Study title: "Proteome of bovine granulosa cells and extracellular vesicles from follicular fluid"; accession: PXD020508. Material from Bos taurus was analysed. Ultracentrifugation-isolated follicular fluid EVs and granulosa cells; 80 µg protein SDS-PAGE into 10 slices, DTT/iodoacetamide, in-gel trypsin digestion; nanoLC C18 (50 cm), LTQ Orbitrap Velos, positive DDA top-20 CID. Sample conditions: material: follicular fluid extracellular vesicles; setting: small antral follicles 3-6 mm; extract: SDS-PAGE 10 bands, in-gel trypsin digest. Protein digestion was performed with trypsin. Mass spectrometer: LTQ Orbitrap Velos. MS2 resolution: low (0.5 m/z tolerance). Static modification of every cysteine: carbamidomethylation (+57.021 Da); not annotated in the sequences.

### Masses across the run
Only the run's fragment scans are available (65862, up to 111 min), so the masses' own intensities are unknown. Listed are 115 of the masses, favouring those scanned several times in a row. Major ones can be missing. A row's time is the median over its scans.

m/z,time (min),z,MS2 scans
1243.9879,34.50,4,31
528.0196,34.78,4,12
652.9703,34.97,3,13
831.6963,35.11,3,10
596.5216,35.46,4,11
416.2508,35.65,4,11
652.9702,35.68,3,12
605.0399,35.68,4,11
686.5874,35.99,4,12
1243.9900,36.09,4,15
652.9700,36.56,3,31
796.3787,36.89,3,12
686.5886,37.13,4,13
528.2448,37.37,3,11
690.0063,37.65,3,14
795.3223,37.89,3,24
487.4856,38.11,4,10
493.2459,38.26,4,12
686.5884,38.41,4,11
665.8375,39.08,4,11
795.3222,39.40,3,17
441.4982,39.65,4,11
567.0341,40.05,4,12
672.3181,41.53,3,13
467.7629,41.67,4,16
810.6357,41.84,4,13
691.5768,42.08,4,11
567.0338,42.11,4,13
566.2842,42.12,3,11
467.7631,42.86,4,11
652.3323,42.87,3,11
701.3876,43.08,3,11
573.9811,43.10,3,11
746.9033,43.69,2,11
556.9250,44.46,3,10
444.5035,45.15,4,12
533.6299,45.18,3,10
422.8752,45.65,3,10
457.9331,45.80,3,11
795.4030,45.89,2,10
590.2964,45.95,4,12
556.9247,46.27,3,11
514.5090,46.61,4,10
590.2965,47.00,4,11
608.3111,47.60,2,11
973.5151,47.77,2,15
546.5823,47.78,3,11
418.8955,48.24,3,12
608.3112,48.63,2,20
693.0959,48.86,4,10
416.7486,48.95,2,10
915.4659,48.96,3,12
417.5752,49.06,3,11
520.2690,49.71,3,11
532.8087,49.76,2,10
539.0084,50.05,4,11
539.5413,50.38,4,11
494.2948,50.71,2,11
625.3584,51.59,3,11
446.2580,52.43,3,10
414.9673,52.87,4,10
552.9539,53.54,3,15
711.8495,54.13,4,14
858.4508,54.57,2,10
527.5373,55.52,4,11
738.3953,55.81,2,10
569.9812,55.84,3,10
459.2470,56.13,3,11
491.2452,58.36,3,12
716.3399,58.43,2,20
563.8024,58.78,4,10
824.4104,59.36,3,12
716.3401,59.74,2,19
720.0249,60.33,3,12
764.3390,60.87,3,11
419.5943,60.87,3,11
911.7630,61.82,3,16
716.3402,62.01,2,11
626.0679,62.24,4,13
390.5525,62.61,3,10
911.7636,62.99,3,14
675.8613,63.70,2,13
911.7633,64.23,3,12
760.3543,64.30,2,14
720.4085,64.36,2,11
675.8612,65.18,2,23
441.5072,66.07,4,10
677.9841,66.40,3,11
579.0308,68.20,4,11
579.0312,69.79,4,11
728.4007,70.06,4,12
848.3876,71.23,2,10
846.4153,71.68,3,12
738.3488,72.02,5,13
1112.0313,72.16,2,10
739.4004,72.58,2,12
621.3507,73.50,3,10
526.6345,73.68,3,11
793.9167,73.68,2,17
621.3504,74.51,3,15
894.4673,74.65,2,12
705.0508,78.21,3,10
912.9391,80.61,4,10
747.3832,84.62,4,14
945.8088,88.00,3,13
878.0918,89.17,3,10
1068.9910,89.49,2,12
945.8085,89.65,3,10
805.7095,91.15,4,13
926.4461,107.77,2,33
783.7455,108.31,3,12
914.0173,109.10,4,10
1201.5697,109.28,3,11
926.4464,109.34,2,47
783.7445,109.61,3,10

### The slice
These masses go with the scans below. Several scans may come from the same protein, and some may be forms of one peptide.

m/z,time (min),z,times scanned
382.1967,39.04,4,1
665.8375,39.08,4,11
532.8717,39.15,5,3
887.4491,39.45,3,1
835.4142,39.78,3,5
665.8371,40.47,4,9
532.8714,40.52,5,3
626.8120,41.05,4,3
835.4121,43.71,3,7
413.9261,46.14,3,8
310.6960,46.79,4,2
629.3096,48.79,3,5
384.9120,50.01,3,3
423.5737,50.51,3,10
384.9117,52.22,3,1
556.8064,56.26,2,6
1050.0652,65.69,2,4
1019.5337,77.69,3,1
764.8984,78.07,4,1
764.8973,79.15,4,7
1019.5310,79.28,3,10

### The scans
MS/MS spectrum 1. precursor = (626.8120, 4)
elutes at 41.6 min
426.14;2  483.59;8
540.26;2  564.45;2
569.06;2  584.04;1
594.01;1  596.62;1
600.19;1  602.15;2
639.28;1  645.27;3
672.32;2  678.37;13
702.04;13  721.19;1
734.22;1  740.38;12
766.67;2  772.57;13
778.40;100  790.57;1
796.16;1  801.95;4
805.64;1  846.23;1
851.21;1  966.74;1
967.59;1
Fragment assignments:
| m/z | ion |
|---|---|
| 602.15 | y15³⁺ |
| 678.37 | y17³⁺ |
| 702.04 | y18³⁺ |
| 740.38 | y19³⁺ |
| 778.40 | y20³⁺ |
| 801.95 | y21³⁺ |
Proposed sequence: TANDAVELHIKNVQHSDQGHYK (secure)
Protein: Prostaglandin F2 receptor negative regulator (PTGFRN, F1MT41)

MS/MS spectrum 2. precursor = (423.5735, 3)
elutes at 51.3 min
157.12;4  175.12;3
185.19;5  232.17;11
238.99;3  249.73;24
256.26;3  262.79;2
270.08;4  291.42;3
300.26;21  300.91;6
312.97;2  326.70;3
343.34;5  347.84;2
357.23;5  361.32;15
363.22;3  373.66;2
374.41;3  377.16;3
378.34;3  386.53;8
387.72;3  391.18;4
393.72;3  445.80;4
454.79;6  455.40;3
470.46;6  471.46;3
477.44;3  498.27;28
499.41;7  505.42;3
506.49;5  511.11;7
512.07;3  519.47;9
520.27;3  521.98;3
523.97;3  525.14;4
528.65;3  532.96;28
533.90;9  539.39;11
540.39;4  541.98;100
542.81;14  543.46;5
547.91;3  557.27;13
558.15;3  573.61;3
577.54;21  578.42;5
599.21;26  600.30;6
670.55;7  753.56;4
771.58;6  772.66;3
Fragment assignments:
| m/z | ion |
|---|---|
| 175.12 | y1 |
| 232.17 | y2 |
| 249.73 | y4²⁺ |
| 300.26 | y5²⁺ |
| 357.23 | b3 |
| 361.32 | y3 |
| 386.53 | b7²⁺ |
| 470.46 | b4 |
| 471.46 | b4+i |
| 498.27 | y4 |
| 499.41 | y4+i |
| 519.47 | b9²⁺ |
| 557.27 | b5 |
| 558.15 | b5+i |
| 599.21 | y5 |
| 600.30 | y5+i |
| 670.55 | b6 |
| 771.58 | b7 |
| 772.66 | b7+i |
Proposed sequence: RSILSLTHEGR (secure)
Protein: Prostaglandin F2 receptor negative regulator (PTGFRN, F1MT41)

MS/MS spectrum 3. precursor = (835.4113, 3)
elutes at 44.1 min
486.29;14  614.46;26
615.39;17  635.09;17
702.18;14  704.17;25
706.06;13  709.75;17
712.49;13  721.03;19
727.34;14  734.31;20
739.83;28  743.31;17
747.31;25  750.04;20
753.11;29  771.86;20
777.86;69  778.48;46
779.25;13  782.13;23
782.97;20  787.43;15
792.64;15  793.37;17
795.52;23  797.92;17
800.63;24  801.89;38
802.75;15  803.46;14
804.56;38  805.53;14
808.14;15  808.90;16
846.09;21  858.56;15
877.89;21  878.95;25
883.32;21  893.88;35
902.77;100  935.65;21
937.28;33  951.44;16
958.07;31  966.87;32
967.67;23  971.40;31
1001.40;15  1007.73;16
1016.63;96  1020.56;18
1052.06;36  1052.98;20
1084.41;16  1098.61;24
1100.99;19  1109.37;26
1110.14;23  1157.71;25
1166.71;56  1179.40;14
Fragment assignments:
| m/z | ion |
|---|---|
| 486.29 | y4-H2O or y8²⁺ |
| 721.03 | y12²⁺ |
| 747.31 | y6 |
| 777.86 | y13²⁺ |
| 778.48 | y20³⁺ |
| 801.89 | y21³⁺ |
| 846.09 | y14²⁺ |
| 902.77 | y15²⁺ |
| 937.28 | b17²⁺ |
| 951.44 | b9 |
| 966.87 | y16²⁺ |
| 971.40 | y8 |
| 1016.63 | y17²⁺ |
| 1052.06 | y18²⁺ |
| 1166.71 | y20²⁺ |
Proposed sequence: TANDAVELHIKNVQHSDQGHYK (secure)
Protein: Prostaglandin F2 receptor negative regulator (PTGFRN, F1MT41)

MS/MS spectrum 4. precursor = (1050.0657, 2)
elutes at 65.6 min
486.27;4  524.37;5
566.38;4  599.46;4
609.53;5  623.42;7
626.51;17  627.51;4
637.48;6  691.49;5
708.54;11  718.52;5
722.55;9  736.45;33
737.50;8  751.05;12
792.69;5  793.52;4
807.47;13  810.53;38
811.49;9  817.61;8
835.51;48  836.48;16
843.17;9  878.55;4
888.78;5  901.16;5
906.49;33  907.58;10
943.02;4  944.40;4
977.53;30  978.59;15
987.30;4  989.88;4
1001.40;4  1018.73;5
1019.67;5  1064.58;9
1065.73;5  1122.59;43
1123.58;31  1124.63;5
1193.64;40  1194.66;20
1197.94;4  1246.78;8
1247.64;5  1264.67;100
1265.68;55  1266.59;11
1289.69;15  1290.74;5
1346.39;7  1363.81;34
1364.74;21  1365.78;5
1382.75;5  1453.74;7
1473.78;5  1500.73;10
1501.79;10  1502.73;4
Fragment assignments:
| m/z | ion |
|---|---|
| 486.27 | b5 |
| 599.46 | b6 |
| 626.51 | y6 |
| 627.51 | y6+i |
| 708.54 | a7 |
| 718.52 | b7-H2O |
| 736.45 | b7 |
| 737.50 | b7+i |
| 751.05 | y15²⁺ |
| 807.47 | a8 or y16²⁺ |
| 810.53 | y8 |
| 811.49 | y8+i |
| 817.61 | b8-H2O |
| 835.51 | b8 |
| 836.48 | b8+i |
| 843.17 | y17²⁺ |
| 878.55 | a9 |
| 906.49 | b9 |
| 907.58 | b9+i |
| 977.53 | b10 |
| 978.59 | b10+i |
| 1064.58 | b11 |
| 1065.73 | b11+i |
| 1122.59 | y11 |
| 1123.58 | y11+i |
| 1193.64 | y12 |
| 1194.66 | y12+i |
| 1264.67 | y13 |
| 1265.68 | y13+i |
| 1289.69 | b13 |
| 1290.74 | b13+i |
| 1363.81 | y14 |
| 1364.74 | y14+i |
| 1473.78 | b15 |
| 1500.73 | y15 |
| 1501.79 | y15+i |
Proposed sequence: VLSDALHVAASPQPSPGPSLR (secure)
Protein: Prostaglandin F2 receptor negative regulator (PTGFRN, F1MT41)

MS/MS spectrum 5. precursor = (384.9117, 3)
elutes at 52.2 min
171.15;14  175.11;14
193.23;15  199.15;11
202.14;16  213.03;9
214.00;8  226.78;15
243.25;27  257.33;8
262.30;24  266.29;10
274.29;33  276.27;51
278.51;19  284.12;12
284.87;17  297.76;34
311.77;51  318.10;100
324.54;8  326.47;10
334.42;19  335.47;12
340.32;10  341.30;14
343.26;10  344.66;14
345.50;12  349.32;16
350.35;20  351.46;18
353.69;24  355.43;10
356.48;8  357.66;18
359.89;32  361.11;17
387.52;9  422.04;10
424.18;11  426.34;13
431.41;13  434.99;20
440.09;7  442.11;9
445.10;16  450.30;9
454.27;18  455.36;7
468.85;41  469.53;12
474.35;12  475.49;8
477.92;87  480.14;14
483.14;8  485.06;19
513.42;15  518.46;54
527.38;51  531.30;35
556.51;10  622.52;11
Fragment assignments:
| m/z | ion |
|---|---|
| 171.15 | a2 |
| 175.11 | y1 |
| 199.15 | b2 |
| 266.29 | y5²⁺ |
| 274.29 | y2 |
| 276.27 | b5²⁺ |
| 311.77 | b6²⁺ |
| 340.32 | b7²⁺ |
| 350.35 | y7²⁺ |
| 440.09 | b9²⁺ |
| 454.27 | b4 |
| 455.36 | b4+i |
| 474.35 | y4 |
| 477.92 | y9²⁺ |
| 527.38 | y10²⁺ |
| 531.30 | y5 |
| 622.52 | b6 |
Proposed sequence: VVRVPAGSLVR (secure)
Protein: Prostaglandin F2 receptor negative regulator (PTGFRN, F1MT41)

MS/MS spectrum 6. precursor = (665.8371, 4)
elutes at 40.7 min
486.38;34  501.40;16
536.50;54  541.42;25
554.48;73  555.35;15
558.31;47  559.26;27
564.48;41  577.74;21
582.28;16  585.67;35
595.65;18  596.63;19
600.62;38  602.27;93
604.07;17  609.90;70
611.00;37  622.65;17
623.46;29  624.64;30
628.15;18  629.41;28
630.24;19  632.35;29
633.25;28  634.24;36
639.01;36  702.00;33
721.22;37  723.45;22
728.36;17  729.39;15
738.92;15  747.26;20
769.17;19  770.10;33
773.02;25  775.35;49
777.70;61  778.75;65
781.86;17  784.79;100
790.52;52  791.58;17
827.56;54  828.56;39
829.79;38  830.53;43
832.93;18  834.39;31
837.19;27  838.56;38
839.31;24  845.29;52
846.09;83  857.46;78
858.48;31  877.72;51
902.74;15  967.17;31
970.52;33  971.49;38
Against scan 3, the neutral mass is about 156.11 Da heavier. The peaks in common include scan 3's y6, y8, y12²⁺, y13²⁺, y15²⁺ and y16²⁺.
Fragment assignments:
| m/z | ion |
|---|---|
| 554.48 | b10²⁺ |
| 558.31 | b5 |
| 629.41 | b6 |
| 632.35 | y5 |
| 721.22 | y12²⁺ |
| 728.36 | b7 |
| 747.26 | y6 |
| 777.70 | y13²⁺ |
| 781.86 | b14²⁺ |
| 834.39 | y7 |
| 857.46 | b8 |
| 858.48 | b8+i |
| 902.74 | y15²⁺ |
| 967.17 | y16²⁺ |
| 970.52 | b9 |
| 971.49 | y8 |
Proposed sequence: RTANDAVELHIKNVQHSDQGHYK (secure)
Protein: Prostaglandin F2 receptor negative regulator (PTGFRN, F1MT41)

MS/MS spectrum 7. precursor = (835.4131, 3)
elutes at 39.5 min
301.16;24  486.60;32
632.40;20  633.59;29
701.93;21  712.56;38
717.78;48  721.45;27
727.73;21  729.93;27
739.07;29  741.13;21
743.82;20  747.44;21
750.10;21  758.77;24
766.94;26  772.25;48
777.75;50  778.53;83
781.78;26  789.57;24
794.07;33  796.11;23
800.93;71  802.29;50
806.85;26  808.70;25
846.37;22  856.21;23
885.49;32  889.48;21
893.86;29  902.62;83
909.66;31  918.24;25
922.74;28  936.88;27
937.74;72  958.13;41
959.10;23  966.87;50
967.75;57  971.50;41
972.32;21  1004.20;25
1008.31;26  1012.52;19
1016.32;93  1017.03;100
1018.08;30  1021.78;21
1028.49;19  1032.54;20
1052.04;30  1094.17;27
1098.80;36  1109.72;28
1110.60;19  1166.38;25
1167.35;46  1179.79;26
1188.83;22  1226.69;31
Same precursor as scan 3, but 5 min earlier. The peaks in common include scan 3's y6, y8, y13²⁺, y14²⁺, y15²⁺, y16²⁺, y17²⁺ and y18²⁺.
Fragment assignments:
| m/z | ion |
|---|---|
| 632.40 | y5 |
| 701.93 | y18³⁺ |
| 747.44 | y6 |
| 777.75 | y13²⁺ |
| 846.37 | y14²⁺ |
| 902.62 | y15²⁺ |
| 936.88 | b17²⁺ |
| 966.87 | y16²⁺ |
| 971.50 | y8 |
| 972.32 | y8+i |
| 1016.32 | y17²⁺ |
| 1052.04 | y18²⁺ |
| 1109.72 | y19²⁺ |
| 1179.79 | b21²⁺ |
Proposed sequence: TANDAVELHIKNVQHSDQGHYK (secure)
Protein: Prostaglandin F2 receptor negative regulator (PTGFRN, F1MT41)

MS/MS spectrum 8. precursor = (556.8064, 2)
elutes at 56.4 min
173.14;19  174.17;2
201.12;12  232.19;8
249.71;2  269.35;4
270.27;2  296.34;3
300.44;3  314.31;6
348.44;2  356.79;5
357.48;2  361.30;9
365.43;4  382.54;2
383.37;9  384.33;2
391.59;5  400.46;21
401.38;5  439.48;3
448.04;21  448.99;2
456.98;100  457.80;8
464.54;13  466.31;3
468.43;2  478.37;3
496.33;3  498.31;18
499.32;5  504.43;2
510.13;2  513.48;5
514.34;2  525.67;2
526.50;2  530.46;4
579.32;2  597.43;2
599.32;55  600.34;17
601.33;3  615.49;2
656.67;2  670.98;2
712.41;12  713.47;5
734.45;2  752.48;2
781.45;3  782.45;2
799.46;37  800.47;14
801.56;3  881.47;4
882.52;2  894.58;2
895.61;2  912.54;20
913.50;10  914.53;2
Relative to scan 2, this peptide measures about 156.10 Da lighter. Shared peaks include that scan's y2, y3, y4 and y5. Moved by the same mass: scan 2's b3 to 201.12 (b2 here), b4 to 314.31 (b3 here), b6 to 514.34 (b5 here), b7 to 615.49 (b6 here).
Fragment assignments:
| m/z | ion |
|---|---|
| 173.14 | a2 |
| 201.12 | b2 |
| 232.19 | y2 |
| 296.34 | b3-H2O |
| 314.31 | b3 |
| 356.79 | y6²⁺ |
| 361.30 | y3 |
| 383.37 | b4-H2O |
| 384.33 | b4-H2O+i |
| 400.46 | y7²⁺ |
| 456.98 | y8²⁺ |
| 496.33 | b5-H2O |
| 498.31 | y4 |
| 499.32 | y4+i |
| 513.48 | y9²⁺ |
| 514.34 | b5 |
| 597.43 | b6-H2O |
| 599.32 | y5 |
| 600.34 | y5+i |
| 615.49 | b6 |
| 712.41 | y6 |
| 713.47 | y6+i |
| 734.45 | b7-H2O |
| 752.48 | b7 |
| 781.45 | y7-H2O |
| 799.46 | y7 |
| 800.47 | y7+i |
| 881.47 | b8 |
| 882.52 | b8+i |
| 894.58 | y8-H2O |
| 912.54 | y8 |
| 913.50 | y8+i |
Proposed sequence: SILSLTHEGR (secure)
Protein: Prostaglandin F2 receptor negative regulator (PTGFRN, F1MT41)

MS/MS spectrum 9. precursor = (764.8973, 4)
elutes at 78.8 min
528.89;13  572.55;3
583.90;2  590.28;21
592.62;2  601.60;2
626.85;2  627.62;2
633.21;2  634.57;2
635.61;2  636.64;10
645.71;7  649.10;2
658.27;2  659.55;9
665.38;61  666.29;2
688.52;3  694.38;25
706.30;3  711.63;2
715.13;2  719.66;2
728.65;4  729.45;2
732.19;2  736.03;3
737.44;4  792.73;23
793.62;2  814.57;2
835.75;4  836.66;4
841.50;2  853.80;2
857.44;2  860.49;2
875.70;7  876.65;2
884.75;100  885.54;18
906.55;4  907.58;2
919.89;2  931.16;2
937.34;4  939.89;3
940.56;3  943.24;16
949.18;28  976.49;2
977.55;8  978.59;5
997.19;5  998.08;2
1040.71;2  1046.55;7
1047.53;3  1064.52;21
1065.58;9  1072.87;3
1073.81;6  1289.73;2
Against scan 4, the neutral mass is about 957.44 Da heavier. Recurring here: scan 4's b10, b11 and b13.
Fragment assignments:
| m/z | ion |
|---|---|
| 528.89 | y14³⁺ |
| 590.28 | y16³⁺ |
| 665.38 | y18³⁺ |
| 792.73 | y14²⁺ |
| 884.75 | y16²⁺ |
| 976.49 | y8 |
| 977.55 | b10 |
| 978.59 | b10+i |
| 997.19 | y18²⁺ |
| 1040.71 | y19²⁺ |
| 1046.55 | b11-H2O |
| 1047.53 | b11-H2O+i |
| 1064.52 | b11 |
| 1065.58 | b11+i |
| 1289.73 | b13 |
Proposed sequence: VLSDALHVAASPQPSPGPSLREGEPFELR (probable)
Protein: Prostaglandin F2 receptor negative regulator (PTGFRN, F1MT41)

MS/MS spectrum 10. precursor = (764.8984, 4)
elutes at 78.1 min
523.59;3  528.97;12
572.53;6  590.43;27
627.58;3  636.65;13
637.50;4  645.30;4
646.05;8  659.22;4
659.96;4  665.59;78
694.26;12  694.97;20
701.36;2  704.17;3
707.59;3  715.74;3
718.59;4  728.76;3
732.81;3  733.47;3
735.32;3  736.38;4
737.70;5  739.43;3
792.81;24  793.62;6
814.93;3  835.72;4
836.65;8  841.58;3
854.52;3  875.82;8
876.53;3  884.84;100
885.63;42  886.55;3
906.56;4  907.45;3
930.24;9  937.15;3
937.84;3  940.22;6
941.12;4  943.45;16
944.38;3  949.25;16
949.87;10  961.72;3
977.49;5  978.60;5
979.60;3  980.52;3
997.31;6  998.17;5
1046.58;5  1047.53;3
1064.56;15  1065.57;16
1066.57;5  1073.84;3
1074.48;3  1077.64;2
Same precursor as scan 9. The peaks in common include scan 9's b10, b11, y14²⁺, y14³⁺ and y16²⁺.
Fragment assignments:
| m/z | ion |
|---|---|
| 528.97 | y14³⁺ |
| 694.26 | b14²⁺ or y19³⁺ |
| 736.38 | b7 |
| 792.81 | y14²⁺ |
| 884.84 | y16²⁺ |
| 977.49 | b10 |
| 1064.56 | b11 |
Proposed sequence: VLSDALHVAASPQPSPGPSLREGEPFELR (probable)
Protein: Prostaglandin F2 receptor negative regulator (PTGFRN, F1MT41)

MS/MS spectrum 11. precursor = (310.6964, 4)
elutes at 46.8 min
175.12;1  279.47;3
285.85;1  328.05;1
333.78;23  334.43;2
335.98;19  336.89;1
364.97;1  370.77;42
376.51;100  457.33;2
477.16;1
Fragment assignments:
| m/z | ion |
|---|---|
| 279.47 | y4²⁺ |
| 335.98 | y5²⁺ |
| 376.51 | y9³⁺ |
Proposed sequence: LQRGDILLRR (secure)
Protein: Prostaglandin F2 receptor negative regulator (PTGFRN, F1MT41)

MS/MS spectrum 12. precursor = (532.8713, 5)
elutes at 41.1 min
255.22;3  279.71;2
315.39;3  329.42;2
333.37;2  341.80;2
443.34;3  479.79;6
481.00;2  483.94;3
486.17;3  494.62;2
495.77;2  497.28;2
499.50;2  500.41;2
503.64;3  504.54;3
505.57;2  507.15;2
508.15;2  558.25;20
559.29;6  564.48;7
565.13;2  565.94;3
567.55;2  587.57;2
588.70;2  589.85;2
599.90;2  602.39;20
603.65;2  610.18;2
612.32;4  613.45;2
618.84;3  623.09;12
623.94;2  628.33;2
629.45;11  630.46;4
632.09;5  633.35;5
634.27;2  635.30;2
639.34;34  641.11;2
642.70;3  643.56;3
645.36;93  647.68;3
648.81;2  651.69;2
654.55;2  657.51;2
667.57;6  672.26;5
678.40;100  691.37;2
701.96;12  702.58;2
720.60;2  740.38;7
Fragment assignments:
| m/z | ion |
|---|---|
| 329.42 | b3 |
| 443.34 | b4 |
| 558.25 | b5 |
| 559.29 | b5+i |
| 629.45 | b6 |
| 630.46 | b6+i |
| 645.36 | y16³⁺ |
| 678.40 | y17³⁺ |
| 701.96 | y18³⁺ |
Proposed sequence: RTANDAVELHIKNVQHSDQGHYK (secure)
Protein: Prostaglandin F2 receptor negative regulator (PTGFRN, F1MT41)

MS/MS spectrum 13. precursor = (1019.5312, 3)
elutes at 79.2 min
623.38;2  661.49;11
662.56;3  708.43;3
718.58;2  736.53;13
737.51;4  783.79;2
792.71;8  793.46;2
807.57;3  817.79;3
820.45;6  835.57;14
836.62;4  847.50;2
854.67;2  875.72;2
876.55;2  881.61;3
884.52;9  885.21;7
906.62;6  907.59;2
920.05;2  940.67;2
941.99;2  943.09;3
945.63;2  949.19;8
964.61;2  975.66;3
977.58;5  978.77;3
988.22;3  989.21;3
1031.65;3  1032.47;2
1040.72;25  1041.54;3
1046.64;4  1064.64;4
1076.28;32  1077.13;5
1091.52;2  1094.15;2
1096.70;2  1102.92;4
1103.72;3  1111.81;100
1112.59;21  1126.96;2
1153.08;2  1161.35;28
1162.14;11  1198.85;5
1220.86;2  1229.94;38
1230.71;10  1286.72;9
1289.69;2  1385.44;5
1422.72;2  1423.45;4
Same neutral mass as scan 10, in a different charge state. The peaks in common include scan 10's b7, b10, b11, y14²⁺ and y16²⁺.
Fragment assignments:
| m/z | ion |
|---|---|
| 661.49 | y5 |
| 662.56 | y5+i |
| 736.53 | b7 |
| 792.71 | y14²⁺ |
| 807.57 | a8 |
| 835.57 | b8 |
| 836.62 | b8+i |
| 847.50 | y7 |
| 884.52 | y16²⁺ |
| 906.62 | b9 |
| 907.59 | b9+i |
| 977.58 | b10 |
| 978.77 | b10+i |
| 1040.72 | y19²⁺ |
| 1046.64 | b11-H2O |
| 1064.64 | b11 |
| 1076.28 | y20²⁺ |
| 1111.81 | y21²⁺ |
| 1161.35 | y22²⁺ |
| 1198.85 | b24²⁺ |
| 1229.94 | y23²⁺ |
| 1385.44 | b27²⁺ |
| 1422.72 | y27²⁺ |
Proposed sequence: VLSDALHVAASPQPSPGPSLREGEPFELR (secure)
Protein: Prostaglandin F2 receptor negative regulator (PTGFRN, F1MT41)

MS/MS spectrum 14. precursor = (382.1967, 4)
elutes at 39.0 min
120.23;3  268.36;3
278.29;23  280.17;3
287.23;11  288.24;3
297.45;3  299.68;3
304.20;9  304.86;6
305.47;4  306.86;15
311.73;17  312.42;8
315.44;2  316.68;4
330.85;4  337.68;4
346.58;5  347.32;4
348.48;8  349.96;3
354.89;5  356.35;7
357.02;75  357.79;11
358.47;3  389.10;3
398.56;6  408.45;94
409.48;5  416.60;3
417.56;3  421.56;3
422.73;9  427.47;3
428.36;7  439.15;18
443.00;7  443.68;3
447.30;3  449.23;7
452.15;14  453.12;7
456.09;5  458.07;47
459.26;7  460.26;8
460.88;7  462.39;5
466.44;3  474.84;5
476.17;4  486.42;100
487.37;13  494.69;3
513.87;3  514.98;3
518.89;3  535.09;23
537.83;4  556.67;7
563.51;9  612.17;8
Fragment assignments:
| m/z | ion |
|---|---|
| 278.29 | b5²⁺ |
| 304.20 | b2 |
| 306.86 | b6²⁺ |
| 311.73 | y4²⁺ |
| 357.02 | y8³⁺ |
| 408.45 | y10³⁺ |
| 458.07 | b4 or y6²⁺ |
| 460.26 | y11³⁺ |
| 486.42 | y7²⁺ |
| 535.09 | y8²⁺ |
| 563.51 | y9²⁺ |
| 612.17 | b6 |
Proposed sequence: FRPGPGYEQRYR (secure)
Protein: Prostaglandin F2 receptor negative regulator (PTGFRN, F1MT41)

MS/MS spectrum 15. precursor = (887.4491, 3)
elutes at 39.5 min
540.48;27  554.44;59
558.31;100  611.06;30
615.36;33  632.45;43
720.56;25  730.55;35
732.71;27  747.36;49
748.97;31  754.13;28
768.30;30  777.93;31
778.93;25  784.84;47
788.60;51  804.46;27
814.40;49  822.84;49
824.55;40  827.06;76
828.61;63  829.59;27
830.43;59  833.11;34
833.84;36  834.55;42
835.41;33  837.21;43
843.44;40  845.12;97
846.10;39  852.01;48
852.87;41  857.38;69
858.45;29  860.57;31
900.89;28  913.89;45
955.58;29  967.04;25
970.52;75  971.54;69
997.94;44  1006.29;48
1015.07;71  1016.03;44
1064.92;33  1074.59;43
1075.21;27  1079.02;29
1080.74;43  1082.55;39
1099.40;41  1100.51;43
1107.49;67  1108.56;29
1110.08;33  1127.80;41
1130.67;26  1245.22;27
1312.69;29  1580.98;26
Same neutral mass as scan 6, at another charge. Recurring here: that scan's b5, b8, b9, b10²⁺, y5, y6 and y16²⁺.
Fragment assignments:
| m/z | ion |
|---|---|
| 554.44 | b10²⁺ |
| 558.31 | b5 |
| 611.06 | b11²⁺ |
| 632.45 | y5 |
| 747.36 | y6 |
| 857.38 | b8 |
| 858.45 | b8+i |
| 913.89 | b16²⁺ |
| 967.04 | y16²⁺ |
| 970.52 | b9 |
| 1015.07 | b18²⁺ |
| 1079.02 | b19²⁺ |
| 1099.40 | y9 |
| 1107.49 | b10 or b20²⁺ |
| 1312.69 | y11 |
Proposed sequence: RTANDAVELHIKNVQHSDQGHYK (secure)
Protein: Prostaglandin F2 receptor negative regulator (PTGFRN, F1MT41)

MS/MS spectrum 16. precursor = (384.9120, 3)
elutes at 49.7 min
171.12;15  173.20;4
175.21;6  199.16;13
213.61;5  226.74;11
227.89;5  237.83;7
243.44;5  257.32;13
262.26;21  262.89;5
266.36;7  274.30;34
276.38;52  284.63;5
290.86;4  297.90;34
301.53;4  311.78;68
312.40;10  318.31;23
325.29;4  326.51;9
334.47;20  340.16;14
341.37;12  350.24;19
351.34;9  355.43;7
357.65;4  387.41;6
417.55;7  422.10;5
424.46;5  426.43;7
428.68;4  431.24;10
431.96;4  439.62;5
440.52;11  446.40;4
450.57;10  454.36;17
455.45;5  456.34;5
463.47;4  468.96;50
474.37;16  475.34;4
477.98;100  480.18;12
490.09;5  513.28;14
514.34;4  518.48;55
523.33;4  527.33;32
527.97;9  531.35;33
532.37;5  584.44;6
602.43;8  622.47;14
The same precursor as scan 5, but 2 min earlier. The peaks in common include that scan's y1, y2, y4, y5, y5²⁺, y7²⁺, y9²⁺ and y10²⁺.
Fragment assignments:
| m/z | ion |
|---|---|
| 171.12 | a2 |
| 175.21 | y1 |
| 199.16 | b2 |
| 266.36 | y5²⁺ |
| 274.30 | y2 |
| 276.38 | b5²⁺ |
| 311.78 | b6²⁺ |
| 340.16 | b7²⁺ |
| 350.24 | y7²⁺ |
| 355.43 | b3 |
| 387.41 | y3 |
| 440.52 | b9²⁺ |
| 454.36 | b4 |
| 455.45 | b4+i |
| 456.34 | y4-H2O |
| 474.37 | y4 |
| 475.34 | y4+i |
| 477.98 | y9²⁺ |
| 527.33 | y10²⁺ |
| 531.35 | y5 |
| 532.37 | y5+i |
| 602.43 | y6 |
| 622.47 | b6 |
Proposed sequence: VVRVPAGSLVR (secure)
Protein: Prostaglandin F2 receptor negative regulator (PTGFRN, F1MT41)

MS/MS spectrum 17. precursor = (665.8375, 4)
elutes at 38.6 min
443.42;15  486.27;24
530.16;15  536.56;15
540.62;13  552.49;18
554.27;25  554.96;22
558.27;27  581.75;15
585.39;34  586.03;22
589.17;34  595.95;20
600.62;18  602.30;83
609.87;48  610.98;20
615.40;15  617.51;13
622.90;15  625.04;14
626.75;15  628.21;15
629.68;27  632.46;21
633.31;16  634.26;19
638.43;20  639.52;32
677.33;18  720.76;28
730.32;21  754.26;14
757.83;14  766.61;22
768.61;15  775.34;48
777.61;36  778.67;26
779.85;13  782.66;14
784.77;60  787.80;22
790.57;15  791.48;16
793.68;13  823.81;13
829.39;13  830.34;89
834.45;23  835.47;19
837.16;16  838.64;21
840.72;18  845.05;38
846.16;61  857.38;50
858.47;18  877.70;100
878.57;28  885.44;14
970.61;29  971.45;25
The same precursor as scan 6, but 2 min earlier. Shared peaks include that scan's b5, b8, b9, y5, y7 and y13²⁺.
Fragment assignments:
| m/z | ion |
|---|---|
| 443.42 | b4 |
| 558.27 | b5 |
| 609.87 | b16³⁺ |
| 632.46 | y5 |
| 777.61 | y13²⁺ |
| 784.77 | b21³⁺ |
| 834.45 | y7 |
| 846.16 | y14²⁺ |
| 857.38 | b8 |
| 858.47 | b8+i |
| 970.61 | b9 |
Proposed sequence: RTANDAVELHIKNVQHSDQGHYK (secure)
Protein: Prostaglandin F2 receptor negative regulator (PTGFRN, F1MT41)

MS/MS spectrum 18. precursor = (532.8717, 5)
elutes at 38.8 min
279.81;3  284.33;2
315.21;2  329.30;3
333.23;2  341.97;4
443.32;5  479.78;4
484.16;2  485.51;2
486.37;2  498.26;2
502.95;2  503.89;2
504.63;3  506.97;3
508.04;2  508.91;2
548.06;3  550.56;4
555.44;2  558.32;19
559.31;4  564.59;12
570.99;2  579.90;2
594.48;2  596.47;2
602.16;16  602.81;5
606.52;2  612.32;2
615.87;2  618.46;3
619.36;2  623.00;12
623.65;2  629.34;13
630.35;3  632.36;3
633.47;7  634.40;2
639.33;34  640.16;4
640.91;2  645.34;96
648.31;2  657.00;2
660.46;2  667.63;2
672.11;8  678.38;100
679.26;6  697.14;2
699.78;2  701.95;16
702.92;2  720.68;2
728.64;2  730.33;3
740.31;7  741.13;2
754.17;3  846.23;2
Same neutral mass as scan 17, in a different charge state and at about the same time. Recurring here: that scan's b4, b5 and y5.
Fragment assignments:
| m/z | ion |
|---|---|
| 329.30 | b3 |
| 443.32 | b4 |
| 558.32 | b5 |
| 559.31 | b5+i |
| 564.59 | y14³⁺ |
| 602.16 | b11-H2O²⁺ or y15³⁺ |
| 629.34 | b6 |
| 630.35 | b6+i |
| 632.36 | y5 |
| 645.34 | y16³⁺ |
| 678.38 | y17³⁺ |
| 701.95 | y18³⁺ |
| 730.33 | y6-NH3 |
Proposed sequence: RTANDAVELHIKNVQHSDQGHYK (secure)
Protein: Prostaglandin F2 receptor negative regulator (PTGFRN, F1MT41)

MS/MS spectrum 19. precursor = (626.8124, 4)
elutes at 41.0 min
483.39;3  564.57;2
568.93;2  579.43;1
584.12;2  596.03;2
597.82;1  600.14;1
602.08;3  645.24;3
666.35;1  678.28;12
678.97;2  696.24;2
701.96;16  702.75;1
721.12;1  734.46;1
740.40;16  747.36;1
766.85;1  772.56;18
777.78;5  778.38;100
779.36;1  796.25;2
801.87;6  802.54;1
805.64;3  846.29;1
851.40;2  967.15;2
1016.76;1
The same precursor as scan 1. Recurring here: scan 1's y15³⁺, y17³⁺, y18³⁺, y19³⁺, y20³⁺ and y21³⁺.
Fragment assignments:
| m/z | ion |
|---|---|
| 602.08 | y15³⁺ |
| 678.28 | y17³⁺ |
| 701.96 | y18³⁺ |
| 740.40 | y19³⁺ |
| 777.78 | y13²⁺ |
| 778.38 | y20³⁺ |
| 801.87 | y21³⁺ |
Proposed sequence: TANDAVELHIKNVQHSDQGHYK (secure)
Protein: Prostaglandin F2 receptor negative regulator (PTGFRN, F1MT41)

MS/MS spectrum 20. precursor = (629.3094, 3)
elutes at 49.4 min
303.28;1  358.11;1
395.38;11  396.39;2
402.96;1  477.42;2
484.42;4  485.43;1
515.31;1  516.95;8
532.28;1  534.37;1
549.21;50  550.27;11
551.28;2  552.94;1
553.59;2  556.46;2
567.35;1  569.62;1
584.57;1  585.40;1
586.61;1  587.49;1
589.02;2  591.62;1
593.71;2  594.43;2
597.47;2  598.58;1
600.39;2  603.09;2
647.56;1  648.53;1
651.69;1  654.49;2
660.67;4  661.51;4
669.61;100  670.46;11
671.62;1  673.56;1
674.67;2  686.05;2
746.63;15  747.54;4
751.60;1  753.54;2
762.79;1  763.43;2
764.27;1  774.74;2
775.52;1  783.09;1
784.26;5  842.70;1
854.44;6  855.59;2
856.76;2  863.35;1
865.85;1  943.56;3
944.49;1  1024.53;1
Fragment assignments:
| m/z | ion |
|---|---|
| 395.38 | y3 |
| 396.39 | y3+i |
| 516.95 | b9²⁺ |
| 549.21 | b5 |
| 550.27 | b5+i |
| 597.47 | y5 |
| 654.49 | y6 |
| 660.67 | y12-H2O²⁺ |
| 669.61 | y12²⁺ |
| 746.63 | b14²⁺ or y14-H2O²⁺ |
| 784.26 | y15²⁺ |
| 854.44 | y8 |
| 855.59 | y8+i |
Proposed sequence: YRGGDVRLDTVGSDGYR (secure)
Protein: Prostaglandin F2 receptor negative regulator (PTGFRN, F1MT41)

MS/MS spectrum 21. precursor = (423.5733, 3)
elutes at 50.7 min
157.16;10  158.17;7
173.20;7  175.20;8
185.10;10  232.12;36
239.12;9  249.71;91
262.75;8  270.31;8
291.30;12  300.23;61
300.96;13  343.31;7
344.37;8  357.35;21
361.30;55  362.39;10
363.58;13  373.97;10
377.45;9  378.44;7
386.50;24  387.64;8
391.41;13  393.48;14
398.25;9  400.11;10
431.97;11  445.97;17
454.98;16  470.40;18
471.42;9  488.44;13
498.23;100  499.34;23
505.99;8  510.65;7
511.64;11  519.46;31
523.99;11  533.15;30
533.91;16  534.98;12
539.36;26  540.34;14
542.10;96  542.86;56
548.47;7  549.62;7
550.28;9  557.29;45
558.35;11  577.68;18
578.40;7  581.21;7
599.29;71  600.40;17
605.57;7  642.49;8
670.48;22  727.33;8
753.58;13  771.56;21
The same precursor as scan 2. Recurring here: that scan's b9²⁺, y1, y2, y3, y4, y4²⁺, y5 and y5²⁺.
Fragment assignments:
| m/z | ion |
|---|---|
| 157.16 | y1-H2O |
| 175.20 | y1 |
| 232.12 | y2 |
| 249.71 | y4²⁺ |
| 270.31 | b5-H2O²⁺ |
| 300.23 | y5²⁺ |
| 343.31 | y3-H2O |
| 357.35 | b3 |
| 361.30 | y3 |
| 362.39 | y3+i |
| 377.45 | b7-H2O²⁺ |
| 386.50 | b7²⁺ |
| 445.97 | b8-H2O²⁺ |
| 454.98 | b8²⁺ |
| 470.40 | b4 |
| 498.23 | y4 |
| 499.34 | y4+i |
| 519.46 | b9²⁺ |
| 557.29 | b5 or y10²⁺ |
| 599.29 | y5 |
| 600.40 | y5+i |
| 670.48 | b6 |
| 771.56 | b7 |
Proposed sequence: RSILSLTHEGR (secure)
Protein: Prostaglandin F2 receptor negative regulator (PTGFRN, F1MT41)

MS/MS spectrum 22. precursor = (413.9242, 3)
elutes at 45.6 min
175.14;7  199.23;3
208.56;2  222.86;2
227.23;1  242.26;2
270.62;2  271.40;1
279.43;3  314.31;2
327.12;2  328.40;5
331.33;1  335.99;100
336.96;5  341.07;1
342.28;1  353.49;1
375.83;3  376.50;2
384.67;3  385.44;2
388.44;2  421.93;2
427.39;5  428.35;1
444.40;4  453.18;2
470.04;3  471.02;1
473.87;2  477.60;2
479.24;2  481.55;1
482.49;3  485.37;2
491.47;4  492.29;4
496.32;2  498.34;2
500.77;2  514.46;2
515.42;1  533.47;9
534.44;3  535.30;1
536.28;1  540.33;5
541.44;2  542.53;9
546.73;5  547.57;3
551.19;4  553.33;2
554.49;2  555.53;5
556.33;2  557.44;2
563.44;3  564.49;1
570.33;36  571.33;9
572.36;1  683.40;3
Fragment assignments:
| m/z | ion |
|---|---|
| 175.14 | y1 |
| 335.99 | y5²⁺ |
| 421.93 | y7²⁺ |
| 444.40 | y3 |
| 533.47 | b9²⁺ |
| 557.44 | y4 |
| 570.33 | b5 |
| 571.33 | b5+i |
| 683.40 | b6 |
Proposed sequence: LQRGDILLRR (secure)
Protein: Prostaglandin F2 receptor negative regulator (PTGFRN, F1MT41)

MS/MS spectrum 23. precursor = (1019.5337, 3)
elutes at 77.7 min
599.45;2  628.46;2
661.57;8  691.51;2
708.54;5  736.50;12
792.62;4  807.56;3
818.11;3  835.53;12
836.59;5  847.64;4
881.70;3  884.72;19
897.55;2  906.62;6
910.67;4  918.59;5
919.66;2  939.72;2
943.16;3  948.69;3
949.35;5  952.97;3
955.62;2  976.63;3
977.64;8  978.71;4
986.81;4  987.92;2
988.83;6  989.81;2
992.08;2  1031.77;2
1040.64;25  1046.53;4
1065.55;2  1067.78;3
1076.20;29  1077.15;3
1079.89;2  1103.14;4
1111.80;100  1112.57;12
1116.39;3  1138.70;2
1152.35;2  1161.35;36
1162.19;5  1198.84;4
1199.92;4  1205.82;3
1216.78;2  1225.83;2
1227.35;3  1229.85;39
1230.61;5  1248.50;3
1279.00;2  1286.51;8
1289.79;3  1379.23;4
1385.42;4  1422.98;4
The same precursor as scan 13. The peaks in common include scan 13's y14²⁺, y16²⁺, y19²⁺, y20²⁺, y21²⁺, y22²⁺, y23²⁺ and y27²⁺.
Fragment assignments:
| m/z | ion |
|---|---|
| 599.45 | b6 |
| 661.57 | y5 |
| 736.50 | b7 |
| 792.62 | y14²⁺ |
| 835.53 | b8 |
| 836.59 | b8+i |
| 847.64 | y7 |
| 884.72 | y16²⁺ |
| 948.69 | y17²⁺ |
| 976.63 | y8 |
| 977.64 | b10 |
| 978.71 | b10+i |
| 1040.64 | y19²⁺ |
| 1076.20 | y20²⁺ |
| 1111.80 | y21²⁺ |
| 1161.35 | y22²⁺ |
| 1198.84 | b24²⁺ |
| 1229.85 | y23²⁺ |
| 1286.51 | y24²⁺ |
| 1289.79 | b13 |
| 1385.42 | b27²⁺ |
| 1422.98 | y27²⁺ |
Proposed sequence: VLSDALHVAASPQPSPGPSLREGEPFELR (secure)
Protein: Prostaglandin F2 receptor negative regulator (PTGFRN, F1MT41)

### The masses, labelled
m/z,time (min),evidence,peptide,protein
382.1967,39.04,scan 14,FRPGPGYEQRYR,PTGFRN
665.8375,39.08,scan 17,RTANDAVELHIKNVQHSDQGHYK,PTGFRN
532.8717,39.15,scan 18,RTANDAVELHIKNVQHSDQGHYK,PTGFRN
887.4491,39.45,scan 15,RTANDAVELHIKNVQHSDQGHYK,PTGFRN
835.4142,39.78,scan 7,TANDAVELHIKNVQHSDQGHYK,PTGFRN
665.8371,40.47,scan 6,RTANDAVELHIKNVQHSDQGHYK,PTGFRN
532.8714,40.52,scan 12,RTANDAVELHIKNVQHSDQGHYK,PTGFRN
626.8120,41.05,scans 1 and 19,TANDAVELHIKNVQHSDQGHYK,PTGFRN
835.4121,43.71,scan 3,TANDAVELHIKNVQHSDQGHYK,PTGFRN
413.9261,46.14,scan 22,LQRGDILLRR,PTGFRN
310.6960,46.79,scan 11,LQRGDILLRR,PTGFRN
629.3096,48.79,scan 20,YRGGDVRLDTVGSDGYR,PTGFRN
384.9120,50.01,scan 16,VVRVPAGSLVR,PTGFRN
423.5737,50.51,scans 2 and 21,RSILSLTHEGR,PTGFRN
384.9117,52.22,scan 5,VVRVPAGSLVR,PTGFRN
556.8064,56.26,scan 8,SILSLTHEGR,PTGFRN
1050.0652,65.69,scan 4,VLSDALHVAASPQPSPGPSLR,PTGFRN
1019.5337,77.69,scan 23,VLSDALHVAASPQPSPGPSLREGEPFELR,PTGFRN
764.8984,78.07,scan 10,VLSDALHVAASPQPSPGPSLREGEPFELR,PTGFRN
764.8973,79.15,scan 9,VLSDALHVAASPQPSPGPSLREGEPFELR,PTGFRN
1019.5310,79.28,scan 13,VLSDALHVAASPQPSPGPSLREGEPFELR,PTGFRN

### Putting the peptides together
- Scans 1, 2, 3, 4, 5, 6, 7, 8, 9, 10, 11, 12, 13, 14, 15, 16, 17, 18, 19, 20, 21, 22 and 23: 10 peptides of Prostaglandin F2 receptor negative regulator (PTGFRN, F1MT41). These scans cover residues 23-33, 87-118, 140-168 and 194-231 of its 879 residues.